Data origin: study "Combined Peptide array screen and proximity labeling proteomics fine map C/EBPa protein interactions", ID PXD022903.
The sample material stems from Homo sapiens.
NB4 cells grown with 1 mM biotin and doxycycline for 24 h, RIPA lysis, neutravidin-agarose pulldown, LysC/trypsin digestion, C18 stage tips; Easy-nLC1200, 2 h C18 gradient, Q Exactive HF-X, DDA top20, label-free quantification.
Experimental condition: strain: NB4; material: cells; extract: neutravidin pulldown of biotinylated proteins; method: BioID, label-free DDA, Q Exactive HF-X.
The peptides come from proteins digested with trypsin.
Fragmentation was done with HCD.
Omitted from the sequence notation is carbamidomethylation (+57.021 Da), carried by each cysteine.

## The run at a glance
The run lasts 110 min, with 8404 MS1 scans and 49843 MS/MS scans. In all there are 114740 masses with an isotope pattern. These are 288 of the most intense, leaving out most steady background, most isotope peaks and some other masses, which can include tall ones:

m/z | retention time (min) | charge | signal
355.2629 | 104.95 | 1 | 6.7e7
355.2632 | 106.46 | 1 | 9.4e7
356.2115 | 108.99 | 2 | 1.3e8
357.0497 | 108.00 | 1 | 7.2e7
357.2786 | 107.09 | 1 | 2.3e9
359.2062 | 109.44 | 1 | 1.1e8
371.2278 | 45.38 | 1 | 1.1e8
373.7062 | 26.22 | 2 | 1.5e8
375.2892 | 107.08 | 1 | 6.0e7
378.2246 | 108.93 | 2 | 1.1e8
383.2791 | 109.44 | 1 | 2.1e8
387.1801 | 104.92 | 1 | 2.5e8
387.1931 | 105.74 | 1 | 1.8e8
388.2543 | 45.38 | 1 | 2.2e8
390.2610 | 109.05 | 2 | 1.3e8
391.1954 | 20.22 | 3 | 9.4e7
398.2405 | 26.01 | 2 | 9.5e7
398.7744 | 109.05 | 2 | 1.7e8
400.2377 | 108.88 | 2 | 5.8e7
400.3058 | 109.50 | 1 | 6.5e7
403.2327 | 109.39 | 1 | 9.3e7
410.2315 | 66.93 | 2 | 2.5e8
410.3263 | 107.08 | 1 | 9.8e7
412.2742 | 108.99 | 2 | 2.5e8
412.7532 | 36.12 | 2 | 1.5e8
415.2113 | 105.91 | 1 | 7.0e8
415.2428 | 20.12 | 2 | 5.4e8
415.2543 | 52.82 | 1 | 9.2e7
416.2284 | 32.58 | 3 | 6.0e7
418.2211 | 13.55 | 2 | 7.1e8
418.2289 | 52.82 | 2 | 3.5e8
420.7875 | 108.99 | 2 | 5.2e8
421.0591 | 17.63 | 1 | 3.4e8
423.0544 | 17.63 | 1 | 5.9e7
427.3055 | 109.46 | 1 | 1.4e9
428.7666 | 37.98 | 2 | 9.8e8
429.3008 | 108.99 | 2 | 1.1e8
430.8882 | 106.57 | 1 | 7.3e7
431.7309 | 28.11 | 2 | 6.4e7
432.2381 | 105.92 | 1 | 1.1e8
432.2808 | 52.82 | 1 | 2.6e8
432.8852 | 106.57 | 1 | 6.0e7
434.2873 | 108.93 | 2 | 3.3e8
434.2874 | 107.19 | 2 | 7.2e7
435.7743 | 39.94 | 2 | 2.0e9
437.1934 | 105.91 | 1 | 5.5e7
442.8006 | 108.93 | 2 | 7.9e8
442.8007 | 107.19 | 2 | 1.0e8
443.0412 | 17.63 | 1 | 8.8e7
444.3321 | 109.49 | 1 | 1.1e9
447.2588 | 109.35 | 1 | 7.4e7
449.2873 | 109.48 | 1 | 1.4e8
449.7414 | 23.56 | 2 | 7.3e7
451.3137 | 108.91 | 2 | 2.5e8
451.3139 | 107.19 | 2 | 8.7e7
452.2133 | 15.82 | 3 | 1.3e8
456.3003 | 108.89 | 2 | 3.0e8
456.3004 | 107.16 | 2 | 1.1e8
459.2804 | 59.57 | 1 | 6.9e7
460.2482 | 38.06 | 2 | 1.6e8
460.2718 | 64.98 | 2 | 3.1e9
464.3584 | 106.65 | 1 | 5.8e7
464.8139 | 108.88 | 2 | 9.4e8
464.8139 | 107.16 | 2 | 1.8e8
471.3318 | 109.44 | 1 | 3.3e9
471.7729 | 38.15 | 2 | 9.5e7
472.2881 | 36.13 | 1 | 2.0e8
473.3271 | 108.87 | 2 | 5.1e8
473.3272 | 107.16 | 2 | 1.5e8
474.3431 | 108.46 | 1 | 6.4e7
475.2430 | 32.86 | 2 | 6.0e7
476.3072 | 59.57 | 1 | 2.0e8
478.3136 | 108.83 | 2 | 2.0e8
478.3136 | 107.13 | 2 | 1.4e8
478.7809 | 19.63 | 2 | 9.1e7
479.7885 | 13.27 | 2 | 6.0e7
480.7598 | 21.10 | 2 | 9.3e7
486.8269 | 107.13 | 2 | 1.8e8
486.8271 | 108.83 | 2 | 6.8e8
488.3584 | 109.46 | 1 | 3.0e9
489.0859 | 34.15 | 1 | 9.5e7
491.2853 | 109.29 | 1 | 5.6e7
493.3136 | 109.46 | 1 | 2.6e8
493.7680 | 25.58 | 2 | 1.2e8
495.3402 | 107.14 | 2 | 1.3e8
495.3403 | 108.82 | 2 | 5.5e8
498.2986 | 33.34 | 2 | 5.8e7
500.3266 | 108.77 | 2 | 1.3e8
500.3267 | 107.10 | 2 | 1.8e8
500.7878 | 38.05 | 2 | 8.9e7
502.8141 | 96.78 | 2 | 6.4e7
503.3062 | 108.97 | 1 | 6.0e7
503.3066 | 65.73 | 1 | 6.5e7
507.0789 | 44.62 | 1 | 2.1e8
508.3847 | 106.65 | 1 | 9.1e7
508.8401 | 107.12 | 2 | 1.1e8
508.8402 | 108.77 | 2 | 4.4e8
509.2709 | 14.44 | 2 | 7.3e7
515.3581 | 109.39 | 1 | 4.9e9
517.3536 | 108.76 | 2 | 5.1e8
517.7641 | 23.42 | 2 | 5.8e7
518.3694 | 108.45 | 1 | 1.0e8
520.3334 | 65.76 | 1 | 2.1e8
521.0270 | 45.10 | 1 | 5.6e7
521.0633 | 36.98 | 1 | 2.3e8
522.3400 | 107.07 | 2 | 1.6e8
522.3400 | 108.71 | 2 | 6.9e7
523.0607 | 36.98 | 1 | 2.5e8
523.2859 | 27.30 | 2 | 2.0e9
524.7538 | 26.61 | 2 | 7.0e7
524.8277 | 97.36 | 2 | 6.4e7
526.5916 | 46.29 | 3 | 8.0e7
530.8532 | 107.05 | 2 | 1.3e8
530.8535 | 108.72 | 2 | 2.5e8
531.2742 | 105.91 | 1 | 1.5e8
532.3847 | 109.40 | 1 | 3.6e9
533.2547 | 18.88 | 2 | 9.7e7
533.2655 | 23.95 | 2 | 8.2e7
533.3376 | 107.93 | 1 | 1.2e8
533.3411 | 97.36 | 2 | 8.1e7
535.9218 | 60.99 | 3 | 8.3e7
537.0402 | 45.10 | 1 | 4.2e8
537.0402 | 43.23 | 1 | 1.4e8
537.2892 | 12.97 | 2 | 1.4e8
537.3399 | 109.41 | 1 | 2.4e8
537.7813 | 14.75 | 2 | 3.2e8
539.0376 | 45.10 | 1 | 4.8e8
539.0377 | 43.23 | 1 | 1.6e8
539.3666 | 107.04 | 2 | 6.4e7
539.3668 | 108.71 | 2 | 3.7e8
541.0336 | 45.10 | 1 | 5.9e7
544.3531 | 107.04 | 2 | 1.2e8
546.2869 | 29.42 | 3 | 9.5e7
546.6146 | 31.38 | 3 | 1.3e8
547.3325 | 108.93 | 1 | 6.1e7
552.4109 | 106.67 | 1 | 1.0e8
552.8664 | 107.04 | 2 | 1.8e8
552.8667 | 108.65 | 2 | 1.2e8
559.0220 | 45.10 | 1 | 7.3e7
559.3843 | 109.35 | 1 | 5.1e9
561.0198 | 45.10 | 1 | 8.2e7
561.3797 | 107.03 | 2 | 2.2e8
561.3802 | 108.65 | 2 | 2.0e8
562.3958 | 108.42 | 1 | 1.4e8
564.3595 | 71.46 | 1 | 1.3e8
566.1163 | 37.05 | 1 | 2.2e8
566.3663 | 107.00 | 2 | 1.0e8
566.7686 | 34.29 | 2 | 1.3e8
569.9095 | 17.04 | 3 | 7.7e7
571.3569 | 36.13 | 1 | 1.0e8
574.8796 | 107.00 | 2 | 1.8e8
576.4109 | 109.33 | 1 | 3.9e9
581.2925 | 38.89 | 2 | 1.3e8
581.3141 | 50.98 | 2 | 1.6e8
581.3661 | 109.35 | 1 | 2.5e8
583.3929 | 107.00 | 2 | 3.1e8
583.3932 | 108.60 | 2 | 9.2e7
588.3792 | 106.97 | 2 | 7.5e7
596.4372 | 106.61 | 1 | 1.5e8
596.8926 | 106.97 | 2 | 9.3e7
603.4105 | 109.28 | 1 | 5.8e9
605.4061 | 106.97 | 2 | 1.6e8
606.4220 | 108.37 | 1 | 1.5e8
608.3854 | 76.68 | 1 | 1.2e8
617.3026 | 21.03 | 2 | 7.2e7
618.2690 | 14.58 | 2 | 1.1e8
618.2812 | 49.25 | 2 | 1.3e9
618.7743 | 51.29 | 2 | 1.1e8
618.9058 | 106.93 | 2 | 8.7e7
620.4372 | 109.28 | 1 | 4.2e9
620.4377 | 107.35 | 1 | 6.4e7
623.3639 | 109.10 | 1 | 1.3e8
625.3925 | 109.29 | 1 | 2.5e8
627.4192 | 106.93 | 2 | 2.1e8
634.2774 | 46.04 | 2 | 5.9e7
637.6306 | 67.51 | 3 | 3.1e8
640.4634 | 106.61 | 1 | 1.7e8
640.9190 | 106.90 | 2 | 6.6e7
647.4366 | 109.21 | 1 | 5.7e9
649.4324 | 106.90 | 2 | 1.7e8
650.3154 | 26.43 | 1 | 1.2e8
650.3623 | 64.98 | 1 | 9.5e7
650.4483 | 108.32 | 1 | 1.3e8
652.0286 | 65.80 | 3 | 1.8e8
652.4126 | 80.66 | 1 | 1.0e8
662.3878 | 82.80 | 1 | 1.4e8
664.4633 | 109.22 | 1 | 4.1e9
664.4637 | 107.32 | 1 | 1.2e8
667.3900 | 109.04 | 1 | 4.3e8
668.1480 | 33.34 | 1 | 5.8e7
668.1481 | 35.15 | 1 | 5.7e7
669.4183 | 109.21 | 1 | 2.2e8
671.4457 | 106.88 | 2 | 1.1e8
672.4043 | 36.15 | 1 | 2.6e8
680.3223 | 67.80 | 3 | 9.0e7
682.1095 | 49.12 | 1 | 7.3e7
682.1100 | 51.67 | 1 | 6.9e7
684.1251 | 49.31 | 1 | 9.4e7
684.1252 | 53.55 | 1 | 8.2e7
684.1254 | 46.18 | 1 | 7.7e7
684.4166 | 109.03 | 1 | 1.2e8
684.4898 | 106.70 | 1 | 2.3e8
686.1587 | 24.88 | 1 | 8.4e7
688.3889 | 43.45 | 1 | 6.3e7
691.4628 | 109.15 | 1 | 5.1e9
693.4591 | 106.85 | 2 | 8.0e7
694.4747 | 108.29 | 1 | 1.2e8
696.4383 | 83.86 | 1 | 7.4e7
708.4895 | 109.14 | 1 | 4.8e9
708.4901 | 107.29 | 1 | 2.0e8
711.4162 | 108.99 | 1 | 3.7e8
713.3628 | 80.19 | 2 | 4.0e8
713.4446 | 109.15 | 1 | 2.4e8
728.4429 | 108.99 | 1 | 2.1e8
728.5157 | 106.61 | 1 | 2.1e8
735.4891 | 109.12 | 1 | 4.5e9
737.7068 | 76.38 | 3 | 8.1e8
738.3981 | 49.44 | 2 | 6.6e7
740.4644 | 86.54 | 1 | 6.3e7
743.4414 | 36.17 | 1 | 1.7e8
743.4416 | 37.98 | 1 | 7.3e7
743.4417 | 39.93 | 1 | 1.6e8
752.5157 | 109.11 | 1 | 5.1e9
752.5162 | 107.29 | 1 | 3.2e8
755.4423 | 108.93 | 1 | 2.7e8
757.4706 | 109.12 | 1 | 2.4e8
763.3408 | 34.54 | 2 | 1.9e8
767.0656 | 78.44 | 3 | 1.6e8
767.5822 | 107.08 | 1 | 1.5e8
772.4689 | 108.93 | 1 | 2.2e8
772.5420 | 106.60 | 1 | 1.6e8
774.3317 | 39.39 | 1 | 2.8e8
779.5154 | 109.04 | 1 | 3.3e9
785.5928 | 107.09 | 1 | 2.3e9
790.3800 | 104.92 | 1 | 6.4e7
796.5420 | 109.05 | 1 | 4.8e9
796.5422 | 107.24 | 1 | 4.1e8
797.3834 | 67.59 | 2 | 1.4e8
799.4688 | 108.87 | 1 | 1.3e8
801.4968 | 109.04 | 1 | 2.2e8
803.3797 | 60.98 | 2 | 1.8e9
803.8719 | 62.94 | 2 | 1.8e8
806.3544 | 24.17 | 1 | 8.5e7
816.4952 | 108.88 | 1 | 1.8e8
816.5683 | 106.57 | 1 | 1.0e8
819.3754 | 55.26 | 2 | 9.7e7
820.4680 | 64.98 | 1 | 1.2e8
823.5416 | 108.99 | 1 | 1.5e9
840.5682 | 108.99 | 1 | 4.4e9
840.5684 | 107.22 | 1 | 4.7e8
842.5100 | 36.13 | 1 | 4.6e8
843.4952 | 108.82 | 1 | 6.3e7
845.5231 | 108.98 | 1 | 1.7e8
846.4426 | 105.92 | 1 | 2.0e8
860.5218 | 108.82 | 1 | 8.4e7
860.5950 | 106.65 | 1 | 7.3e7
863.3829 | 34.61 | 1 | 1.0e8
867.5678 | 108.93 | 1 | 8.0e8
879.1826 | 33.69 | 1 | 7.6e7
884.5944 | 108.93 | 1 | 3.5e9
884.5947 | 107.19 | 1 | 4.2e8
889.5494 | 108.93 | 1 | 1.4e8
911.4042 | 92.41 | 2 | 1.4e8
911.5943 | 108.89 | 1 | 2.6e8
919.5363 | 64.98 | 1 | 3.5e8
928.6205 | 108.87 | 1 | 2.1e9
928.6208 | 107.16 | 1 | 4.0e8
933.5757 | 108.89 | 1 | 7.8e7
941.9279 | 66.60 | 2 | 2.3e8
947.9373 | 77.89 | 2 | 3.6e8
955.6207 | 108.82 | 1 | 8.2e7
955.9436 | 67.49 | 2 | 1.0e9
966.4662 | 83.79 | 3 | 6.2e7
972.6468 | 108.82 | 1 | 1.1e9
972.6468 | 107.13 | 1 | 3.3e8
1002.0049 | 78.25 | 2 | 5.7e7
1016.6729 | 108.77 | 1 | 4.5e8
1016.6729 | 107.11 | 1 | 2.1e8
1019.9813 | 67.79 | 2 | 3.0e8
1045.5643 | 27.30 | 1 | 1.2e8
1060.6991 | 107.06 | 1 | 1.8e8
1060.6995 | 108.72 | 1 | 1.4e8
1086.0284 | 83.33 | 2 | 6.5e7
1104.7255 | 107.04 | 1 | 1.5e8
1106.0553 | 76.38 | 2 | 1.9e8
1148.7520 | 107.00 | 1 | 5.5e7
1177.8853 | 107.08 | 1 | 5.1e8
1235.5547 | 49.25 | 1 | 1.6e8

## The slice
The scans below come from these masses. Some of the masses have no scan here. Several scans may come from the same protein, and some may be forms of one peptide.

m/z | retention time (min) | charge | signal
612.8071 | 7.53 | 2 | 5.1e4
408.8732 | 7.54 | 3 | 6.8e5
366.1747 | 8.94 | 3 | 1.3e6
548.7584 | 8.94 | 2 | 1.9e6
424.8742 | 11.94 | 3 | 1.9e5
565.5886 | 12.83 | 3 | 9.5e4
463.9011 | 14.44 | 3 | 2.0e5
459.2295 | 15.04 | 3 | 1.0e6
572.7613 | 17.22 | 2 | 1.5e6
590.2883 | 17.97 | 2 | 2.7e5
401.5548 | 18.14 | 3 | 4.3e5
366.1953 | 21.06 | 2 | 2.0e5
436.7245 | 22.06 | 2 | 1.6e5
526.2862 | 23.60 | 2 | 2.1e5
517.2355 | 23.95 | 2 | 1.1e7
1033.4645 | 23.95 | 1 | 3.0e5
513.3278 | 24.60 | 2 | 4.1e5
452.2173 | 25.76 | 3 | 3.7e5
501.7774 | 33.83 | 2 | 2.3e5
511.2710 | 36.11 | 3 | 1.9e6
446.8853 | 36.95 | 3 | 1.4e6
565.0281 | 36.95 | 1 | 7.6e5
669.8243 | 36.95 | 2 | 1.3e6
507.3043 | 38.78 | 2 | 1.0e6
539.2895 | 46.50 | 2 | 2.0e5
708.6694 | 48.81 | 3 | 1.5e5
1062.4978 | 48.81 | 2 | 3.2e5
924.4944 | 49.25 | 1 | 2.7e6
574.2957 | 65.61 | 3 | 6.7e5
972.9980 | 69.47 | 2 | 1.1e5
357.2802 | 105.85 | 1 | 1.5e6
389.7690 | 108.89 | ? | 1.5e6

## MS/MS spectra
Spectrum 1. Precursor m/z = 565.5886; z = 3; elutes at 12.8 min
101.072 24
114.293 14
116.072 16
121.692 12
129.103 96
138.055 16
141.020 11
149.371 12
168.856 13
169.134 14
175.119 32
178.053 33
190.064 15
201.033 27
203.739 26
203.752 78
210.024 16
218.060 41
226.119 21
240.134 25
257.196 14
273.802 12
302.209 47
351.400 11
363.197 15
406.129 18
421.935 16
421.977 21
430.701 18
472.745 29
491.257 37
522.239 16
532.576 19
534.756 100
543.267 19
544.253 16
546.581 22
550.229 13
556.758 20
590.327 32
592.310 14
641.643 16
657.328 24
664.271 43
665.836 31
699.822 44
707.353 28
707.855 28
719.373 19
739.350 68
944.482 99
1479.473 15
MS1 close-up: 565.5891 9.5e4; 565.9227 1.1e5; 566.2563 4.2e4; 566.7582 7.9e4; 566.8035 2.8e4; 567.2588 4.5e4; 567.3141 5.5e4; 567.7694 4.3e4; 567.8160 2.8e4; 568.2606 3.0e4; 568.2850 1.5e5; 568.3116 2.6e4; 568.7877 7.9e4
Peak identities:
y1 +R 175.119
y3 +TS 363.197
y4 +Q 491.257
y5 +V 590.327
y6 +E 719.373
y8 +PQ 944.482
y8++ 472.745
y11++ +EEK 665.836
y12++ +M(+15.99) 739.350
y13+++ +C 546.581
b2 +GC 218.060
y10-H2O++ 592.310
y11-NH3++ 657.328
y12-CH4SO++ 707.353
a2 190.064
precursor-CH4SO+++ 544.253
internal M(+15.99)EE 406.129
imm Q 101.072
y12-CH4SO++ 13C 707.855
Assignment: GCM(+15.99)EEKPQEVQTSR (confidence 99%)

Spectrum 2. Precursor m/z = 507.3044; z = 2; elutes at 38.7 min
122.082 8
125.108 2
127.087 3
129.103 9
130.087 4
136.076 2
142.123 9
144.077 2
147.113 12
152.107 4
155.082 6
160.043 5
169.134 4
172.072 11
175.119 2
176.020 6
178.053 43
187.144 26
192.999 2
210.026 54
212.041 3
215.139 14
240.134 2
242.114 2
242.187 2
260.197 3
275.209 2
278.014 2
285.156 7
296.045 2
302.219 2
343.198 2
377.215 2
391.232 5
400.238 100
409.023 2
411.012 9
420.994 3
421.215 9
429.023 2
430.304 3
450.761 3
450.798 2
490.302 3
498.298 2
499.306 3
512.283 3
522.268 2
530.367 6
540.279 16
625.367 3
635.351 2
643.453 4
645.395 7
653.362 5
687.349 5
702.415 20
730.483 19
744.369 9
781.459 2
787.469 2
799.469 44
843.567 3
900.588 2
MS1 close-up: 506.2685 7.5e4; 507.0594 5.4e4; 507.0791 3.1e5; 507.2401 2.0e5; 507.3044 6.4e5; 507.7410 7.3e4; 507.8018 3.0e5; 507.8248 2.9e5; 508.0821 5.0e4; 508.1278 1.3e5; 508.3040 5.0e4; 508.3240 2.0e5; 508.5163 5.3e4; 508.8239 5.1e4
Peak identities:
y1 +K 147.113
y2 +L 260.197
y4 +GL 430.304
y6 +SQ 645.395
y7 +G 702.415
y8 +P 799.469
y8++ 400.238
y9++ +T 450.761
b2 +LT 215.139
y1-H2O 129.103
y1-NH3 130.087
y2-H2O 242.187
y7-NH3++ 343.198
y8-H2O 781.459
y8-H2O++ 391.232
a2 187.144
precursor-H2O++ 498.298
internal PG-CO 127.087
internal PG 155.082
internal PGS 242.114
internal PGSQGL 540.279
Assignment: LTPGSQGLLK (confidence 99%)
Looks chimeric with: NGLSLAALKK [z=2] - b2 172.072, y2 275.209, b3 285.156, y5 530.367, y6 643.453, y7 730.483, y8 843.567, y9 900.588

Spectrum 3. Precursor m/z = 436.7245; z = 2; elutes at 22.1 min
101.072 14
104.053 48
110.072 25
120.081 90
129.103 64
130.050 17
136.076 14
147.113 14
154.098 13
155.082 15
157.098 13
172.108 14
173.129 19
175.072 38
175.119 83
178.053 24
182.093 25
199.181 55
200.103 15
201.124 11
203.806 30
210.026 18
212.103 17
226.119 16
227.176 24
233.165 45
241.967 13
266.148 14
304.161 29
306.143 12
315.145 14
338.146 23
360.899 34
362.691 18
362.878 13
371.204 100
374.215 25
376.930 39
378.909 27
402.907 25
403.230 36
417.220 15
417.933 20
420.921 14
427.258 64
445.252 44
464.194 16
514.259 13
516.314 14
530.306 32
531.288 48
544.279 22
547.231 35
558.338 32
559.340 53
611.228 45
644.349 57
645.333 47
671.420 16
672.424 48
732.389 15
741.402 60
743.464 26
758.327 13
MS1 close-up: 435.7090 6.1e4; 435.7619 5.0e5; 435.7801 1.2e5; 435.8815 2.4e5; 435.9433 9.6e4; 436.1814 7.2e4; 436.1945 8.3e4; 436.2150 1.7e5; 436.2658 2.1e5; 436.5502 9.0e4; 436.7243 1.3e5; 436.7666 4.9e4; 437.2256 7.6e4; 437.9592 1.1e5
Peak identities:
y1 +R 175.119
y3 +QN 417.220
y4 +L 530.306
y5 +N 644.349
y6 +P 741.402
y6++ 371.204
y6-NH3++ 362.691
a3 315.145
imm Q 101.072
imm M 104.053
Assignment: MPNLQNR (confidence 98%)
Looks chimeric with: QAILAAQR [z=2] - b2 200.103, y3 374.215, y4 445.252, y5 558.338, y6 671.420

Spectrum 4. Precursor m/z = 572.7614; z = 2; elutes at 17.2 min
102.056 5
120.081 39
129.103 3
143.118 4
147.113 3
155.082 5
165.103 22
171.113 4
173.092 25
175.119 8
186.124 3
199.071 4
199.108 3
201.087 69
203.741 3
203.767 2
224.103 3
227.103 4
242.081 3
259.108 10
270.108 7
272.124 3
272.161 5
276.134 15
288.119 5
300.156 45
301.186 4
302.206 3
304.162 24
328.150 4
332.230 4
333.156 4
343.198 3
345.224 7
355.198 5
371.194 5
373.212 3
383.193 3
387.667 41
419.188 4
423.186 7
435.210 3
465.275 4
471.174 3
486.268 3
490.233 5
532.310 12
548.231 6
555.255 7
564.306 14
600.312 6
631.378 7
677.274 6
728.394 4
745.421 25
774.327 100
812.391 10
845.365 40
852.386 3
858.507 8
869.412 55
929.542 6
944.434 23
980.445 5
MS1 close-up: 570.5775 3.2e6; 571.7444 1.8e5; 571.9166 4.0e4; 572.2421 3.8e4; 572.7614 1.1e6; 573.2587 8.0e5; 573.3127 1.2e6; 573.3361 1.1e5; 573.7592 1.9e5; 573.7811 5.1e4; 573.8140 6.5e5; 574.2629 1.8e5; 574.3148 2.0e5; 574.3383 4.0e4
Peak identities:
y1 +R 175.119
y2 +E 304.162
y3 +D 419.188
y4 +E 548.231
y5 +E 677.274
y6 +P 774.327
y6++ 387.667
y7 +A 845.365
y7++ 423.186
y8 +V 944.434
b2 +AE 201.087
b3 +V 300.156
b4 +A 371.194
a2 173.092
a3 272.161
a4 343.198
internal VA-CO 143.118
internal VA 171.113
internal PE-CO 199.108
internal PE 227.103
internal PEED 471.174
imm E 102.056
Assignment: AEVAPEEDER (confidence 99%)
Looks chimeric with: FQGPDNGQGPK [z=2] - y1 147.113, b2 276.134, y3 301.186, b3 333.156, y5 486.268, y6 600.312, y8 812.391, y9 869.412

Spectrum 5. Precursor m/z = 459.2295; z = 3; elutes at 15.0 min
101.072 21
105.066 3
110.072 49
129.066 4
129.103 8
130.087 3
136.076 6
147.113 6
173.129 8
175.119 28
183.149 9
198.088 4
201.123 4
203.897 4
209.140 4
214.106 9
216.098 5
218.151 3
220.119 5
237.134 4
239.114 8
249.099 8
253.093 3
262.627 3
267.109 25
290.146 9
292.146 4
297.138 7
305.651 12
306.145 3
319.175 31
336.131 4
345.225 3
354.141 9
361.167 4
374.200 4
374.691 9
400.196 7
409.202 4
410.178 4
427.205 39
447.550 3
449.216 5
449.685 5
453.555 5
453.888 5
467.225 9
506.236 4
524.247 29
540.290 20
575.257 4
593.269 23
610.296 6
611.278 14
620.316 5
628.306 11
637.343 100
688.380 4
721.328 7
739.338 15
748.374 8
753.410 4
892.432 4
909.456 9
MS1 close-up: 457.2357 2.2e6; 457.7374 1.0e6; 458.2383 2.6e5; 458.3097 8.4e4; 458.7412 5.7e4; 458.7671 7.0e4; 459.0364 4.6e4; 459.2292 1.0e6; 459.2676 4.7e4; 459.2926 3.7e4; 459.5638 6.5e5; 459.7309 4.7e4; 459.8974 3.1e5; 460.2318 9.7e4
Peak identities:
y1 +R 175.119
y2 +D 290.146
y3 +H 427.205
y3++ 214.106
y4 +L 540.290
y5 +P 637.343
y5++ 319.175
y8 +GSQ 909.456
b2 +HE 267.109
b3 +S 354.141
b4 +L 467.225
b5 +G 524.247
b5++ 262.627
b6 +S 611.278
b6++ 306.145
b7 +Q 739.338
y3-NH3 410.178
y5-NH3 620.316
y6-NH3 748.374
y6-H2O++ 374.200
y6-NH3++ 374.691
y8-NH3 892.432
b2-H2O 249.099
b3-H2O 336.131
b4-H2O 449.216
b5-H2O 506.236
b6-H2O 593.269
b6-H2O++ 297.138
b7-H2O 721.328
b7-H2O++ 361.167
a2 239.114
precursor-NH3+++ 453.555
internal SL-CO 173.129
internal SQ-H2O 198.088
internal SL 201.123
internal SQ 216.098
internal HD 253.093
imm Q 101.072
imm H 110.072
precursor-NH3+++ 13C 453.888
Assignment: HESLGSQPLHDR (confidence 99%)

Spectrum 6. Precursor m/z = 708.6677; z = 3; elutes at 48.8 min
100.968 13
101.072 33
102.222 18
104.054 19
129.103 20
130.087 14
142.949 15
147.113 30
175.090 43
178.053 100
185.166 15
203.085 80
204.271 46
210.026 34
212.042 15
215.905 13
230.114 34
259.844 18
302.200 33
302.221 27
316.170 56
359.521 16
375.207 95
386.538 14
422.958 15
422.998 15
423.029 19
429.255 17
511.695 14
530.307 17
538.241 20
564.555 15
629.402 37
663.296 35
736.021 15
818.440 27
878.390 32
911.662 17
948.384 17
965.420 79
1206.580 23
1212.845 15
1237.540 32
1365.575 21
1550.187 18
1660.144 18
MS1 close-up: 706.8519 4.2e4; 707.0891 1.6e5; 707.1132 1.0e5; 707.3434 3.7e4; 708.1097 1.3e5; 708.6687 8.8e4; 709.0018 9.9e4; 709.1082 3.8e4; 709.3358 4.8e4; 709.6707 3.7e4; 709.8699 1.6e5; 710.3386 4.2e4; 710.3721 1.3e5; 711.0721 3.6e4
Peak identities:
y1 +K 147.113
y3 +PM 375.207
y5 +CQ 663.296
y7 +SQ 878.390
y8 +S 965.420
y11 +GSQ 1237.540
b2 +MA 203.085
b3 +L 316.170
b4 +L 429.255
b5 +T 530.307
y1-H2O 129.103
y1-NH3 130.087
y8-NH3 948.384
y9-H2O++ 538.241
a2 175.090
internal TQ 230.114
imm Q 101.072
imm M 104.054
Assignment: MALLTQTQGSQSSQCQPMK (confidence 99%)

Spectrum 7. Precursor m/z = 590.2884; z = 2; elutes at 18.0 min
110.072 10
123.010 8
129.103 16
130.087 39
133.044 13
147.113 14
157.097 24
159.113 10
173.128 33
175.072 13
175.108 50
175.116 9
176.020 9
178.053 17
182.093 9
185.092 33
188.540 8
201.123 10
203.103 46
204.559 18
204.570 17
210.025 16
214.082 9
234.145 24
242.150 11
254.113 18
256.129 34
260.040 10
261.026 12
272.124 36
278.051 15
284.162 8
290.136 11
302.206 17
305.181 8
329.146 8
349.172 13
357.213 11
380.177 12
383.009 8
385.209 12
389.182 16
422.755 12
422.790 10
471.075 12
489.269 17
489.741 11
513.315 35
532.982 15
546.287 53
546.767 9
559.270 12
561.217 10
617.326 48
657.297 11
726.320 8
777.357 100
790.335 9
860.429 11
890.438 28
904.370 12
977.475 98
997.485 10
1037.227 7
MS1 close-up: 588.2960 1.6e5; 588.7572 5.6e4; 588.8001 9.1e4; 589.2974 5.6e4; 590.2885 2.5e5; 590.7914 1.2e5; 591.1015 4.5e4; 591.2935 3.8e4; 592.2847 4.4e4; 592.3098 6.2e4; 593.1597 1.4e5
Peak identities:
y1 +K 147.113
y2 +S 234.145
y3 +A 305.181
y5 +PS 489.269
y6 +G 546.287
y7 +A 617.326
y8 +C 777.357
y8++ 389.182
y9 +L 890.438
y10 +S 977.475
b2 +TT 203.103
b3 +S 290.136
y1-H2O 129.103
y1-NH3 130.087
y8-H2O++ 380.177
b2-H2O 185.092
b3-H2O 272.124
b4-H2O 385.209
a2 175.108
internal SL-CO 173.128
internal SL 201.123
internal PSA 256.129
imm C(cam) 133.044
Assignment: TTSLCAGPSASK (confidence 99%)

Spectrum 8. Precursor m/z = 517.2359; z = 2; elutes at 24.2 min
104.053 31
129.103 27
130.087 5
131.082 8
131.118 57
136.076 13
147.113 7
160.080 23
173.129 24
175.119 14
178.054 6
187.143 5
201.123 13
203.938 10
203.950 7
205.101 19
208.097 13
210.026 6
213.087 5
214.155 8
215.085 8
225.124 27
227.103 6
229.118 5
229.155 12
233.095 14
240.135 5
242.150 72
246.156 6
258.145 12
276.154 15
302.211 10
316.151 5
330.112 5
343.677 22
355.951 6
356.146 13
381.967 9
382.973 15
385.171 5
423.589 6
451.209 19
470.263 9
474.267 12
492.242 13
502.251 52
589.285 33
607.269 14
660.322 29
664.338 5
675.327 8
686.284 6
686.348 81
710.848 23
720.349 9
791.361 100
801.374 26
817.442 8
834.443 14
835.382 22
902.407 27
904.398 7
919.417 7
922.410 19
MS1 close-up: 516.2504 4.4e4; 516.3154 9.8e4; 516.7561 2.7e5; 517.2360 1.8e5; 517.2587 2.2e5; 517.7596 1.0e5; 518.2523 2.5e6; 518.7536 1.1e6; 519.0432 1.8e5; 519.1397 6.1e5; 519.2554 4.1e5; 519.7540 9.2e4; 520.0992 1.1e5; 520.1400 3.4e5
Peak identities:
y1 +R 175.119
y2 +A 246.156
y4 +EV 474.267
y6 +PD 686.348
y6++ 343.677
y7 +D 801.374
b2 +MT 233.095
b2-H2O 215.085
b3-H2O 330.112
a2 205.101
imm M 104.053
Assignment: MTDPDEVAR (confidence 99%)

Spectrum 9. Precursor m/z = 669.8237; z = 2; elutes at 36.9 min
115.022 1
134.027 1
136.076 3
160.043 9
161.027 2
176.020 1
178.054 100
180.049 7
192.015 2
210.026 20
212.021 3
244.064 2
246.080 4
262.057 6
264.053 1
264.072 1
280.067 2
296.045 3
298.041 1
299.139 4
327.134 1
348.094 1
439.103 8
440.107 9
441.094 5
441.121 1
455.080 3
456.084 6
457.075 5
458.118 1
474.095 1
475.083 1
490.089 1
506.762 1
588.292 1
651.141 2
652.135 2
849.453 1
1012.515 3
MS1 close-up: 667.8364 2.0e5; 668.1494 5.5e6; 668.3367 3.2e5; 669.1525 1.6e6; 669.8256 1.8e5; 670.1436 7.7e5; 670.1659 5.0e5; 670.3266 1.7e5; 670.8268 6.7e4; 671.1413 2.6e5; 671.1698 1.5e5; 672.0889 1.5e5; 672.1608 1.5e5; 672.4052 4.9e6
Peak identities:
y7 849.453
y8 +Y 1012.515
y8++ 506.762
y9++ +Y 588.292
b2 +YY 327.134
a2 299.139
imm Y 136.076
Assignment: YYYDKNIMTK (confidence 90%)

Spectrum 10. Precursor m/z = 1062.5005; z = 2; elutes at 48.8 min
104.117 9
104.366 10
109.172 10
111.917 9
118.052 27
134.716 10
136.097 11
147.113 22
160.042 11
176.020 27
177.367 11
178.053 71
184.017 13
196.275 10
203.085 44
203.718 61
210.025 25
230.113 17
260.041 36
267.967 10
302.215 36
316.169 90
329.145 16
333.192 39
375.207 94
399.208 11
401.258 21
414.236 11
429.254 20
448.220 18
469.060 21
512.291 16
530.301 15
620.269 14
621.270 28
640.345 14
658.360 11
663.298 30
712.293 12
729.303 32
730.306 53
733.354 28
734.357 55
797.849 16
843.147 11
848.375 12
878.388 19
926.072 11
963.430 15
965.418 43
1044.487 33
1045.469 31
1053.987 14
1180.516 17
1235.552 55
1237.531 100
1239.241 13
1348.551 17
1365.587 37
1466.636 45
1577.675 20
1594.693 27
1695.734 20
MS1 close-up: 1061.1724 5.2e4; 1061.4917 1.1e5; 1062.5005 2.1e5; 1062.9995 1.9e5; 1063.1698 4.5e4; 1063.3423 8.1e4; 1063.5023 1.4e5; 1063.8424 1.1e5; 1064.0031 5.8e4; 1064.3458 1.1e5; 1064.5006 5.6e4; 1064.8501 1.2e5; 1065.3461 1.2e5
Same neutral mass as scan 6, in a different charge state and at about the same time. Recurring here: scan 6's b4, b5, y1, y3, y5, y7, y8 and y11.
Peak identities:
y1 +K 147.113
y3 +PM 375.207
y5 +CQ 663.298
y7 +SQ 878.388
y8 +S 965.418
y10 +SQ 1180.516
y11 +G 1237.531
y12 +Q 1365.587
y13 +T 1466.636
y14 +Q 1594.693
y14++ 797.849
y15 +T 1695.734
y15++ 848.375
b2 +MA 203.085
b3 +L 316.169
b4 +L 429.254
b5 +T 530.301
b6 +Q 658.360
y12-NH3 1348.551
y14-NH3 1577.675
b5-H2O 512.291
b6-H2O 640.345
a4 401.258
precursor-NH3++ 1053.987
internal TQ 230.113
Assignment: MALLTQTQGSQSSQCQPMK (confidence 99%)

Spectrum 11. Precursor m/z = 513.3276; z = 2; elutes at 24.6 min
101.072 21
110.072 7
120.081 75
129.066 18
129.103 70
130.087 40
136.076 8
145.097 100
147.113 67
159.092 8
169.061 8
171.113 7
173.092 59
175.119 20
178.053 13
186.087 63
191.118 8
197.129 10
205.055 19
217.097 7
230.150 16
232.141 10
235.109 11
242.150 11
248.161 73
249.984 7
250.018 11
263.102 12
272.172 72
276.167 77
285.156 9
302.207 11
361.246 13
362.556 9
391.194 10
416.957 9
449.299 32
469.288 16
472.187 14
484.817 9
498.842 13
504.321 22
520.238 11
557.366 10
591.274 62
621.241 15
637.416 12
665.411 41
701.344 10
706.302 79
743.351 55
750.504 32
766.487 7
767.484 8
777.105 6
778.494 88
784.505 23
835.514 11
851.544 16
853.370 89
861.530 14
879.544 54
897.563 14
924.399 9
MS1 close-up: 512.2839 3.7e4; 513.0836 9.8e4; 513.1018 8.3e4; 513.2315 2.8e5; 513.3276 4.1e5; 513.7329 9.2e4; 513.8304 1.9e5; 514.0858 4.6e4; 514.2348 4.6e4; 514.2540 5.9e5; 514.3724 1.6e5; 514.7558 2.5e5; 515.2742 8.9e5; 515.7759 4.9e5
Peak identities:
y1 +K 147.113
y2 +T 248.161
y3 +L 361.246
y5 +PV 557.366
y7 +AR 784.505
y8++ +L 449.299
y9++ +A 484.817
b2 +GA 129.066
b3 +L 242.150
b5 +AR 469.288
b7 +PV 665.411
b8 +L 778.494
b9 +T 879.544
y1-H2O 129.103
y1-NH3 130.087
y2-H2O 230.150
y7-NH3 767.484
b9-H2O 861.530
a2 101.072
a7 637.416
a8 750.504
a9 851.544
precursor-H2O++ 504.321
Assignment: GALARPVLTK (confidence 99%)

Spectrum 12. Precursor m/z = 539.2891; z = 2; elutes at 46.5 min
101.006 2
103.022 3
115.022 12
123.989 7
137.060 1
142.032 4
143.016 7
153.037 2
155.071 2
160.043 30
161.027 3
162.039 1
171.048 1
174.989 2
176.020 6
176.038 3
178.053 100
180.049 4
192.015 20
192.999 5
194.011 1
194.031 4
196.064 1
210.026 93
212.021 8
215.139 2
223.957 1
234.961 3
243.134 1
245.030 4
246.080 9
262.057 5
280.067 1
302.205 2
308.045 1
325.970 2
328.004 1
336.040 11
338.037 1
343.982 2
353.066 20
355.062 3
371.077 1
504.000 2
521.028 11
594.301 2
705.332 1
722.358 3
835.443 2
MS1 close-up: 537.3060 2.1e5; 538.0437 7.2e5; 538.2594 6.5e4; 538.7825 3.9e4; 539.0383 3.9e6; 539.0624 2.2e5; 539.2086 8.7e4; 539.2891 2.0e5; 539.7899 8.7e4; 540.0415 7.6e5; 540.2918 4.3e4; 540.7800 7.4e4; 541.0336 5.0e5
Peak identities:
y5 594.301
y6 +Q 722.358
y7 +I 835.443
b2 +EL 243.134
y6-NH3 705.332
a2 215.139
Assignment: ELIQNGFTR (confidence 90%)

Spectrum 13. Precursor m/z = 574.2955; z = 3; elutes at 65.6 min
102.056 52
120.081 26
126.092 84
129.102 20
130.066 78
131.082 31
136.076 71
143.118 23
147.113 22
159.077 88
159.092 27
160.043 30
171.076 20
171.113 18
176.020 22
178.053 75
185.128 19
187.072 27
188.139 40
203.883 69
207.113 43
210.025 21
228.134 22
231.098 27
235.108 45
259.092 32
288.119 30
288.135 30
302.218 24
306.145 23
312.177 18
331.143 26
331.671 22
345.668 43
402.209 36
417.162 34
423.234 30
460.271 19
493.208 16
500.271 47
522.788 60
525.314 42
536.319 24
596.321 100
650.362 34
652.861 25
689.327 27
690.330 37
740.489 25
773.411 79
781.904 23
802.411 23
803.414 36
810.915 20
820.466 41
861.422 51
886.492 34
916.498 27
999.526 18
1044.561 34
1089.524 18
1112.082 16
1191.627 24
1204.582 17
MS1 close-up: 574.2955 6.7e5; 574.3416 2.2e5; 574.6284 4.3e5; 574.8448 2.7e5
Peak identities:
y1 +K 147.113
y7 773.411
y8 +I 886.492
y10 +GT 1044.561
y10++ 522.788
y11 +F 1191.627
y11++ 596.321
y12++ +I 652.861
y14++ +EE 781.904
b2 +TG 159.077
b3 +E 288.119
b4 +E 417.162
y1-H2O 129.102
a2 131.082
internal FGT-H2O 288.135
internal FGT 306.145
imm E 102.056
imm F 120.081
Assignment: TGEEIFGTIGMRPNAK (confidence 99%)

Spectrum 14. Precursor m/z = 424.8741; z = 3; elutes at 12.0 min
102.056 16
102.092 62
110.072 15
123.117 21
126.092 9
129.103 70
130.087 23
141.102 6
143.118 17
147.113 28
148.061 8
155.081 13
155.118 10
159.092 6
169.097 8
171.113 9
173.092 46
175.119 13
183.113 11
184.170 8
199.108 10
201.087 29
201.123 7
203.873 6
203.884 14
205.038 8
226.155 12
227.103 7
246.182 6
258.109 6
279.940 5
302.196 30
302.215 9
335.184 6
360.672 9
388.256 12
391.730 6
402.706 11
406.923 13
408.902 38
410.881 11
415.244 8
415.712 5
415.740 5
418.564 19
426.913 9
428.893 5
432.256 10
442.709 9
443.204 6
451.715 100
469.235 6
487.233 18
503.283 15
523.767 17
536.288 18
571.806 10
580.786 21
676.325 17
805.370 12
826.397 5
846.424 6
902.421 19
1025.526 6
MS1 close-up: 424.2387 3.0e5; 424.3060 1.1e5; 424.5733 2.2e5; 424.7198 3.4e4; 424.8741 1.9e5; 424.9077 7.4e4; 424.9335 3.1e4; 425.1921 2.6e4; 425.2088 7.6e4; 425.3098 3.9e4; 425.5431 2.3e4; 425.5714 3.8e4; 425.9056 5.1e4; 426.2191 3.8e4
Compared with scan 4, the neutral mass is about 128.09 Da heavier. Recurring here: that scan's b2. Shifted by that mass, divided by the ion's charge: scan 4's y2 to 432.256 (y3 here), y4 to 676.325 (y5 here), y5 to 805.370 (y6 here), y6 to 902.421 (y7 here), y6++ to 451.715 (y7++ here).
Peak identities:
y1 +K 147.113
y3 +ER 432.256
y5 +ED 676.325
y6 +E 805.370
y7 +P 902.421
y7++ 451.715
y8++ +A 487.233
b2 +AE 201.087
y1-H2O 129.103
y1-NH3 130.087
y7-H2O++ 442.709
y7-NH3++ 443.204
a2 173.092
imm E 102.056
Assignment: AEVAPEEDERK (confidence 99%)

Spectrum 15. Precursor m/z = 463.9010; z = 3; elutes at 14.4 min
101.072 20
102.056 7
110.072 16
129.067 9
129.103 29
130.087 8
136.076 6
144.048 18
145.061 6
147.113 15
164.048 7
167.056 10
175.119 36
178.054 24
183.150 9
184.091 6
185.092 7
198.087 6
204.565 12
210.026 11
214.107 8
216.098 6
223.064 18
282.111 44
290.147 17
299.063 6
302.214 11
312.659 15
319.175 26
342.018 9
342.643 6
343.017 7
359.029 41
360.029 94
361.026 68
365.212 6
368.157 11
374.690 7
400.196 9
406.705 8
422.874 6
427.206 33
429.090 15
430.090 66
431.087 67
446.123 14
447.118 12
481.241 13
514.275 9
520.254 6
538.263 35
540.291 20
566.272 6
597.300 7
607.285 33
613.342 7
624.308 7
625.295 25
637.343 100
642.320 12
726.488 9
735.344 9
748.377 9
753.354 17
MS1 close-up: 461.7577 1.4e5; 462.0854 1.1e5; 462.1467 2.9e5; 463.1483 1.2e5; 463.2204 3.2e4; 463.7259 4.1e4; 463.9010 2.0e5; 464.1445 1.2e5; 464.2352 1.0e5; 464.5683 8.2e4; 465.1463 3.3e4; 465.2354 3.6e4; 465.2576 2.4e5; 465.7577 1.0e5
Compared with scan 5, this peptide measures about 14.01 Da heavier. Shared peaks include scan 5's y1, y2, y3, y3++, y4, y5 and y5++. Moved by the same mass: scan 5's b3 to 368.157, b4 to 481.241, b5 to 538.263, b6 to 625.295, b7 to 753.354.
Peak identities:
y1 +R 175.119
y2 +D 290.147
y3 +H 427.206
y3++ 214.107
y4 +L 540.291
y5 +P 637.343
y5++ 319.175
b3 +HE(+14.02)S 368.157
b4 +L 481.241
b5 +G 538.263
b6 +S 625.295
b7 +Q 753.354
y6-NH3 748.377
y6-NH3++ 374.690
b5-H2O 520.254
b6-H2O 607.285
b7-H2O 735.344
a6 597.300
imm Q 101.072
imm H 110.072
Assignment: HE(+14.02)SLGSQPLHDR (confidence 85%)

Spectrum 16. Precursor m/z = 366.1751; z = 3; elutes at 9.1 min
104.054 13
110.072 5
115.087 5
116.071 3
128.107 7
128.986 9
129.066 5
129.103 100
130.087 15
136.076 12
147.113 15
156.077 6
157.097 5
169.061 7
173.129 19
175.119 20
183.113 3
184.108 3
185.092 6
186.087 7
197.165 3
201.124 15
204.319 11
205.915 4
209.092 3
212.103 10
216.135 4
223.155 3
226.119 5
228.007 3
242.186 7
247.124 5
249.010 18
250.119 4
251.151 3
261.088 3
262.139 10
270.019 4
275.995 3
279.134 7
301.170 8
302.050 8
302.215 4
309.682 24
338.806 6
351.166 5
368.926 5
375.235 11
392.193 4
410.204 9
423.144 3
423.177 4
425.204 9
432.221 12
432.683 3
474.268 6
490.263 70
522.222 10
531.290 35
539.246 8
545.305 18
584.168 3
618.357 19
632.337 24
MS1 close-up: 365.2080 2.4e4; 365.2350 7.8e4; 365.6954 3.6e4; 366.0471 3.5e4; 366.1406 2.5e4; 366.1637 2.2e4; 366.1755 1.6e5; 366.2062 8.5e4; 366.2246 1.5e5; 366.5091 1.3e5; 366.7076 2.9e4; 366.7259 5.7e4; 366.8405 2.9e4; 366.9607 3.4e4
Peak identities:
y1 +K 147.113
y2 +D 262.139
y3 +Y 425.204
y4 +N 539.246
b2 +SK 216.135
b3++ +P 157.097
y1-H2O 129.103
y1-NH3 130.087
y4-NH3 522.222
y7-NH3++ 432.683
b4-NH3 410.204
imm M 104.054
imm Y 136.076
Assignment: SKPNMNYDK (confidence 99%)

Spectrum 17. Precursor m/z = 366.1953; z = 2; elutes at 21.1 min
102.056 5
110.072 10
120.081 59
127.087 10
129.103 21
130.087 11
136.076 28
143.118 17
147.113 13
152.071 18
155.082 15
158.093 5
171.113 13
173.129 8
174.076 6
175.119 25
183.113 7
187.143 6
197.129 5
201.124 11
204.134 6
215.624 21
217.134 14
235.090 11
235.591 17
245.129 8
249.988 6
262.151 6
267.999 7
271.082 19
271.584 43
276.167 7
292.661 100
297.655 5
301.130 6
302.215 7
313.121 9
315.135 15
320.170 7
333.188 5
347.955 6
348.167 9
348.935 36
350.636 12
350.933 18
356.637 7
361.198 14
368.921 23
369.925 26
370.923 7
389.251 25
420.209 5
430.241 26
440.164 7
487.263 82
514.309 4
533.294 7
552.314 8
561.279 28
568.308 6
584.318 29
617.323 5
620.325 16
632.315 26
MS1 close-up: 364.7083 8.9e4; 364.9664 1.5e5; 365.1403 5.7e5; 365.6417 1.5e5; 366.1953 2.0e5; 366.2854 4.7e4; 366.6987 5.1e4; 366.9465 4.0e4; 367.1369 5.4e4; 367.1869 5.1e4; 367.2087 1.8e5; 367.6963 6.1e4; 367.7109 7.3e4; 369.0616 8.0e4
Peak identities:
y1 +R 175.119
y2 +S 262.151
y3 +A 333.188
y4 +P 430.241
y4++ 215.624
y5 +G 487.263
y6 +P 584.318
y6++ 292.661
b2 +FP 245.129
y1-NH3 158.093
a2 217.134
imm F 120.081
Assignment: FPGPASR (confidence 99%)

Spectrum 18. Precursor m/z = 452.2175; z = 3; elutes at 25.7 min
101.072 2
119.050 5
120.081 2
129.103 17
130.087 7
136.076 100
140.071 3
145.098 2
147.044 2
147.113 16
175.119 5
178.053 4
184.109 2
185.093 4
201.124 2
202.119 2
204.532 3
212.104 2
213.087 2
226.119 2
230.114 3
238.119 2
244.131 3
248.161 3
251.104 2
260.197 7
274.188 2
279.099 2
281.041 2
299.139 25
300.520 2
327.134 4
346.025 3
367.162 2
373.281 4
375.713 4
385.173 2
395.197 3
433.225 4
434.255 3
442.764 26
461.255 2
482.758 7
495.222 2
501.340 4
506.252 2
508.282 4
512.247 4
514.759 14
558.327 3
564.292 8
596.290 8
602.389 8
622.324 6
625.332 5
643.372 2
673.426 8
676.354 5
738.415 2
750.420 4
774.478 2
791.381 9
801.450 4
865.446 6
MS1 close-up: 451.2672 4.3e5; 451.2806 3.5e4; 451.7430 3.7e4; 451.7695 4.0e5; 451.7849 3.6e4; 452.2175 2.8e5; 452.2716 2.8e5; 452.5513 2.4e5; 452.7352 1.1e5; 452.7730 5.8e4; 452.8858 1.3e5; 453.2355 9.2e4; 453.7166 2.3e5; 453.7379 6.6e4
Compared with scan 9, this peptide measures about 16.00 Da heavier. Shared peaks include scan 9's b2. Shifted by that mass, divided by the ion's charge: that scan's y7 to 865.446, y8++ to 514.759, y9++ to 596.290.
Peak identities:
y1 +K 147.113
y2 +T 248.161
y3 +M(+15.99) 395.197
y4 +I 508.282
y5 +N 622.324
y6 +K 750.420
y6++ 375.713
y7 +D 865.446
y7++ 433.225
y8++ +Y 514.759
y9++ +Y 596.290
b2 +YY 327.134
b5++ +YDK 367.162
y1-H2O 129.103
y1-NH3 130.087
y5-CH4SO 558.327
y7-CH4SO 801.450
y8-CH4SO++ 482.758
y9-CH4SO++ 564.292
a2 299.139
internal DK 244.131
internal YD-CO 251.104
internal YD 279.099
imm Y 136.076
Assignment: YYYDKNIM(+15.99)TK (confidence 99%)
Looks chimeric with: QTATQLLK [z=2] - b2 230.114, y2 260.197, y3 373.281, y4 501.340, y5 602.389, y6 673.426, y7 774.478

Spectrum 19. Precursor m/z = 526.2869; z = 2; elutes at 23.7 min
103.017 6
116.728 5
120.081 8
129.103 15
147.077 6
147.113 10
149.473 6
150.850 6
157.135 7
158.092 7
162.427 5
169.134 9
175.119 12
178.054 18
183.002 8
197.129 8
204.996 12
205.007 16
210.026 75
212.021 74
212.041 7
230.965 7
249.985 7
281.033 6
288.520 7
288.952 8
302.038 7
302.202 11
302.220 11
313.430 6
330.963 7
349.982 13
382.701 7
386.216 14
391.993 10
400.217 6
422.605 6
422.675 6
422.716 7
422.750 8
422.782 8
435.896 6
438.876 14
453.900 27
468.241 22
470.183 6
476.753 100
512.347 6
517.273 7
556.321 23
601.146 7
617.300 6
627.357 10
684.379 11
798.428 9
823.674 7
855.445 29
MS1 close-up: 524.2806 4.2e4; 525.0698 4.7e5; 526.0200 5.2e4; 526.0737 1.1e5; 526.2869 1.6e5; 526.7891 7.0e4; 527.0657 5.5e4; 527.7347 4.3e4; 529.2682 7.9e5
Peak identities:
y1 +R 175.119
y4 +GPG 386.216
y6 +GL 556.321
y7 +A 627.357
y8 +G 684.379
y9 +N 798.428
y10 +G 855.445
y11++ +P 476.753
b2 +VP 197.129
y1-NH3 158.092
y11-NH3++ 468.241
a2 169.134
Assignment: VPGNGAGLGPGR (confidence 99%)

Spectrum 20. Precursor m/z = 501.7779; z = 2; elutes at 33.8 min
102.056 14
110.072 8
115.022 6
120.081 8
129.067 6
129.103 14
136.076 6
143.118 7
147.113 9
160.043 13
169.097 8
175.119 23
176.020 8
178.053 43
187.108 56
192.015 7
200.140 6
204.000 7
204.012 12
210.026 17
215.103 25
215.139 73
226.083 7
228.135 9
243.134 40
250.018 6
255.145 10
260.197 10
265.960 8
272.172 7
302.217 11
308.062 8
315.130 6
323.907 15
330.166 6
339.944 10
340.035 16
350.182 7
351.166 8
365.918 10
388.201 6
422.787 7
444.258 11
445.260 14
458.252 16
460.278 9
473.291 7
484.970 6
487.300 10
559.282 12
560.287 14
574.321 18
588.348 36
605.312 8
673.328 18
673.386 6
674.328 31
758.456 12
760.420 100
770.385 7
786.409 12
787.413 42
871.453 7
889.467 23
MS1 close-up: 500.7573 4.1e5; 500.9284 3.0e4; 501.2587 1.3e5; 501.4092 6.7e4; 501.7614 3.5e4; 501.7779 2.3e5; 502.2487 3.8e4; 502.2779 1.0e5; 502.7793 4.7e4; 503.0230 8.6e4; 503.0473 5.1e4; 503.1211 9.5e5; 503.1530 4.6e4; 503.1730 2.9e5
Peak identities:
y1 +K 147.113
y2 +L 260.197
y4 +AE 460.278
y5 +N 574.321
y6 +V 673.386
y7 +S 760.420
y8 +E 889.467
b2 +LE 243.134
b3 +S 330.166
y1-H2O 129.103
y8-H2O 871.453
a2 215.139
internal NAE 315.130
imm E 102.056
Assignment: LESVNAELK (confidence 99%)
Looks chimeric with: DVLNDTAPR [z=2] - y1 175.119, b2 215.103, y2 272.172, y4 444.258, y5 559.282, y6 673.328, y7 786.409

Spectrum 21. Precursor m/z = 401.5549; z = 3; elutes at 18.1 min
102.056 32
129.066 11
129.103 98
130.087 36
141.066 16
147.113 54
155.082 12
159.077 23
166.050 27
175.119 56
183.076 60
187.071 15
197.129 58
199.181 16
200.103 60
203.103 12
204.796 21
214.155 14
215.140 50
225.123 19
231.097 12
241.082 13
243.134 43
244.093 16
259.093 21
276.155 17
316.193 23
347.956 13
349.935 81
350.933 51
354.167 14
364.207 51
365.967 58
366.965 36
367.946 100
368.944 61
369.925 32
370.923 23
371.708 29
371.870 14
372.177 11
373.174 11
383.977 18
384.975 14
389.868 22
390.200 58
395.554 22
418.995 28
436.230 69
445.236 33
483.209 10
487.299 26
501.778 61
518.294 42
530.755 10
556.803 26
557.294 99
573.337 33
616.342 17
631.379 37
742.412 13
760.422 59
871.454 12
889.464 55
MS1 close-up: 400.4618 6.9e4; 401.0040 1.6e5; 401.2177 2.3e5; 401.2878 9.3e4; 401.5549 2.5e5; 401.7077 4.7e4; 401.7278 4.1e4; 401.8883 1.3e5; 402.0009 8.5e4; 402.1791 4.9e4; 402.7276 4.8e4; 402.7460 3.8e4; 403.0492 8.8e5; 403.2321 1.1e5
Peak identities:
y1 +K 147.113
y2 +E 276.155
y3 +N 390.200
y4 +K 518.294
y5 +L 631.379
y5++ 316.193
y6 +E 760.422
y7 +E 889.464
y7++ 445.236
y8++ +I 501.778
b2 +AQ 200.103
y1-H2O 129.103
y1-NH3 130.087
y3-NH3 373.174
y6-H2O 742.412
y6-H2O++ 371.708
y7-H2O 871.454
y7-H2O++ 436.230
y9-H2O++ 556.803
y9-NH3++ 557.294
b2-NH3 183.076
internal IEE-H2O 354.167
internal IEE 372.177
imm E 102.056
Assignment: AQIEELKNEK as its M+1 isotope (confidence 99%)

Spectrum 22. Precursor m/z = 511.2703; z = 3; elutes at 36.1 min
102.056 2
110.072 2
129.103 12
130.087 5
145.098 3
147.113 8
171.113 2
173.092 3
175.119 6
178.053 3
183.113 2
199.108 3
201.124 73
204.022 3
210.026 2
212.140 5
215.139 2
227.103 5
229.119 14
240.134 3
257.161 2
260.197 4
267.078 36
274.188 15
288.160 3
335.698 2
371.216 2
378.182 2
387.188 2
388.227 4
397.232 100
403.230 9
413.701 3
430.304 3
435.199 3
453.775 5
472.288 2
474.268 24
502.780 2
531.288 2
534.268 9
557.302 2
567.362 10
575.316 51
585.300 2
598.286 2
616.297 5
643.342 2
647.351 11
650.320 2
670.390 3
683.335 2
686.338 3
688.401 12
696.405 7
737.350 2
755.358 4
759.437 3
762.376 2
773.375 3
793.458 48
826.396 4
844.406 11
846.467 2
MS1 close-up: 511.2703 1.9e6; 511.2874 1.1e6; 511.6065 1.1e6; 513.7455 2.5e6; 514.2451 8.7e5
Peak identities:
y1 +R 175.119
y2 +V 274.188
y3 +E 403.230
y4 +A 474.268
y5 +T 575.316
y5++ 288.160
y6 +L 688.401
y7 +A 759.437
y8 +S 846.467
b2 +VE 229.119
b6 686.338
b7 +S 773.375
b7++ 387.188
b8 +A 844.406
y2-NH3 257.161
y5-H2O 557.302
y6-H2O 670.390
y6-H2O++ 335.698
y7-H2O++ 371.216
y12-H2O++ 643.342
b7-H2O 755.358
b7-H2O++ 378.182
b8-H2O 826.396
b8-H2O++ 413.701
a2 201.124
internal TA-CO 145.098
internal TA 173.092
internal LT 215.139
imm E 102.056
Assignment: VEKEEASALTAEVR (confidence 99%)
Looks chimeric with: DLPEHAVLK [z=2] - y1 147.113, y2 260.197, y4 430.304, y5 567.362, y6 696.405, b7 762.376, y7 793.458

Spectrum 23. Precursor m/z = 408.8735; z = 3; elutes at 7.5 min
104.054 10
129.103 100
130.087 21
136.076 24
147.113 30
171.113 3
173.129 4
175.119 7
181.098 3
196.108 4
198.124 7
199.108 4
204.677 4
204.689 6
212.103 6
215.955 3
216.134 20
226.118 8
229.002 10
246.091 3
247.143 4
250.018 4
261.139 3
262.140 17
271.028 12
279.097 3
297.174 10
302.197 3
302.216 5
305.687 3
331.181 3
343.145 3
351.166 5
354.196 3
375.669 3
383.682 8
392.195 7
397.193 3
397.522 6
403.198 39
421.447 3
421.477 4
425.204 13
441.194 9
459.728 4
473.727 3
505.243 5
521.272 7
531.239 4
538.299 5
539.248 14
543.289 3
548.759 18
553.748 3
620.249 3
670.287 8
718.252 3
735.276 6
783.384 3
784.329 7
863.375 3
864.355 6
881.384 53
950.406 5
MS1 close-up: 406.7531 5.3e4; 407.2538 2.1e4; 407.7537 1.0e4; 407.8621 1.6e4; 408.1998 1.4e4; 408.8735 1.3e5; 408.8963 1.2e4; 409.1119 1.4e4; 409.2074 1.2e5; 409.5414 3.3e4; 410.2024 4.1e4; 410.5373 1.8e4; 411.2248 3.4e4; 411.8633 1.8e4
Relative to scan 16, the neutral mass is about 128.10 Da heavier. The peaks in common include that scan's y1, y2, y3 and y4.
Peak identities:
y1 +K 147.113
y2 +D 262.140
y3 +Y 425.204
y4 +N 539.248
y5 +M 670.287
y6 +N 784.329
y7 +P 881.384
y7++ 441.194
y8++ +K 505.243
y9++ +S 548.759
b2 +KS 216.134
y1-H2O 129.103
y1-NH3 130.087
y7-H2O 863.375
y7-NH3 864.355
b2-H2O 198.124
b2-NH3 199.108
b5-NH3 538.299
b7-NH3 783.384
b7-NH3++ 392.195
b8-NH3++ 473.727
b9-NH3++ 531.239
precursor-NH3+++ 403.198
internal PN 212.103
internal NM 246.091
internal YD 279.097
internal PNM 343.145
internal PNMNY 620.249
internal PNMNYD 735.276
imm M 104.054
imm Y 136.076
Assignment: KSKPNMNYDK (confidence 99%)

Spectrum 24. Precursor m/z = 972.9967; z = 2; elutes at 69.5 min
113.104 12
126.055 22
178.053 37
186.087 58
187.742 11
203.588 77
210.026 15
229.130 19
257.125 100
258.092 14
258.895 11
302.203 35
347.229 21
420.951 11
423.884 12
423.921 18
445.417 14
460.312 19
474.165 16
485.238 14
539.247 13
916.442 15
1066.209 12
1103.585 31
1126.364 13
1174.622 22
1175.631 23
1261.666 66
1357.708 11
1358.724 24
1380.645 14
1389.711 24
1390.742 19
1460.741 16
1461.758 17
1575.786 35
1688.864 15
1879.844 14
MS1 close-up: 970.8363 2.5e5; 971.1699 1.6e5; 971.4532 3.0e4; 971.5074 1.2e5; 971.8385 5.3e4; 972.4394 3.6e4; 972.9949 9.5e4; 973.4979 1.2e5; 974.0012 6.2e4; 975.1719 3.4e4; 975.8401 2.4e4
Peak identities:
y3 +TVK 347.229
y4 +L 460.312
y10 1103.585
y11 +A 1174.622
y12 +S 1261.666
y13 +Q 1389.711
y14 +A 1460.741
y15 +D 1575.786
y16 +L 1688.864
b2 +NA 186.087
b3 +A 257.125
b5 +LD 485.238
b6-NH3 539.247
a3 229.130
y11 13C 1175.631
Assignment: NAALDAQSAEDQTGLLTVK (confidence 99%)

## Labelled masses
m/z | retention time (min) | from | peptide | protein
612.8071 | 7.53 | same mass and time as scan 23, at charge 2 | KSKPNMNYDK | FLI1 (or a close relative)
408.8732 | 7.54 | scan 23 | KSKPNMNYDK | FLI1 (or a close relative)
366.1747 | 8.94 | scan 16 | SKPNMNYDK | FLI1 (or a close relative)
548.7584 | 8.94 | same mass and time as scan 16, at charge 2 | SKPNMNYDK | FLI1 (or a close relative)
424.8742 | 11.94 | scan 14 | AEVAPEEDERK | ATF3
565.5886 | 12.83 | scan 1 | GCM(+15.99)EEKPQEVQTSR | SIRT1
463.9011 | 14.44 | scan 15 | HE(+14.02)SLGSQPLHDR | ZKSCAN4
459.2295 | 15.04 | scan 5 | HESLGSQPLHDR | ZKSCAN4
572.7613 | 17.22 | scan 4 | AEVAPEEDER | ATF3
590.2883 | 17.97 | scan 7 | TTSLCAGPSASK | SLC4A1AP
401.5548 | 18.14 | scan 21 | AQIEELKNEK as its M+1 isotope | ATF3
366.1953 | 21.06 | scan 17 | FPGPASR | SETD1A
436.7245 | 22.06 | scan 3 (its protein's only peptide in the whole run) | MPNLQNR | NAB1 (rests on one peptide)
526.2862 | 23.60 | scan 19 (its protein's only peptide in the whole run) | VPGNGAGLGPGR | SRF (rests on one peptide)
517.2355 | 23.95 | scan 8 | MTDPDEVAR | FLI1 (or a close relative)
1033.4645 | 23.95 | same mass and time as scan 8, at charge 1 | MTDPDEVAR | FLI1 (or a close relative)
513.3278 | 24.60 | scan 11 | GALARPVLTK | CHTOP
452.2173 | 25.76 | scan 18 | YYYDKNIM(+15.99)TK | FLI1 (or a close relative)
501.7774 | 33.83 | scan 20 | LESVNAELK | ATF3
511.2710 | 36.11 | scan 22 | VEKEEASALTAEVR | ZKSCAN4
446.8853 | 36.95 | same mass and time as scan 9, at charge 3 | YYYDKNIMTK | FLI1 (or a close relative)
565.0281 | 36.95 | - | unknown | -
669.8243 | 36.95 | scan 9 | YYYDKNIMTK | FLI1 (or a close relative)
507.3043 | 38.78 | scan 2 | LTPGSQGLLK | ZKSCAN4
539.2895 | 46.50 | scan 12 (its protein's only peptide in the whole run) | ELIQNGFTR | CACUL1 (rests on one peptide)
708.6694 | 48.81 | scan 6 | MALLTQTQGSQSSQCQPMK | ZKSCAN4
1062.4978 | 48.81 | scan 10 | MALLTQTQGSQSSQCQPMK | ZKSCAN4
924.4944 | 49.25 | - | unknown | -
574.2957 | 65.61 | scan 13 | TGEEIFGTIGMRPNAK | PRMT1
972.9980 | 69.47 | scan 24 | NAALDAQSAEDQTGLLTVK | ZKSCAN4
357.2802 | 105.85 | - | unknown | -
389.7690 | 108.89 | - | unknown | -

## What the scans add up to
- Scans 2, 5, 6, 10, 15, 22 and 24: 5 peptides of Zinc finger protein with KRAB and SCAN domains 4 (ZKSCAN4, Q969J2). These scans cover residues 8-40, 156-174, 179-190 and 213-222 of its 545 residues.
- Scans 4, 14, 20 and 21: 4 peptides of Cyclic AMP-dependent transcription factor ATF-3 (ATF3, P18847). These scans cover residues 79-89 and 121-139 of its 181 residues.
- Scans 8, 9, 16, 18 and 23: 4 peptides of Friend leukemia integration 1 transcription factor (FLI1, Q01543). These scans cover residues 311-319, 325-334 and 341-350 of its 452 residues. Each could also come from a close relative.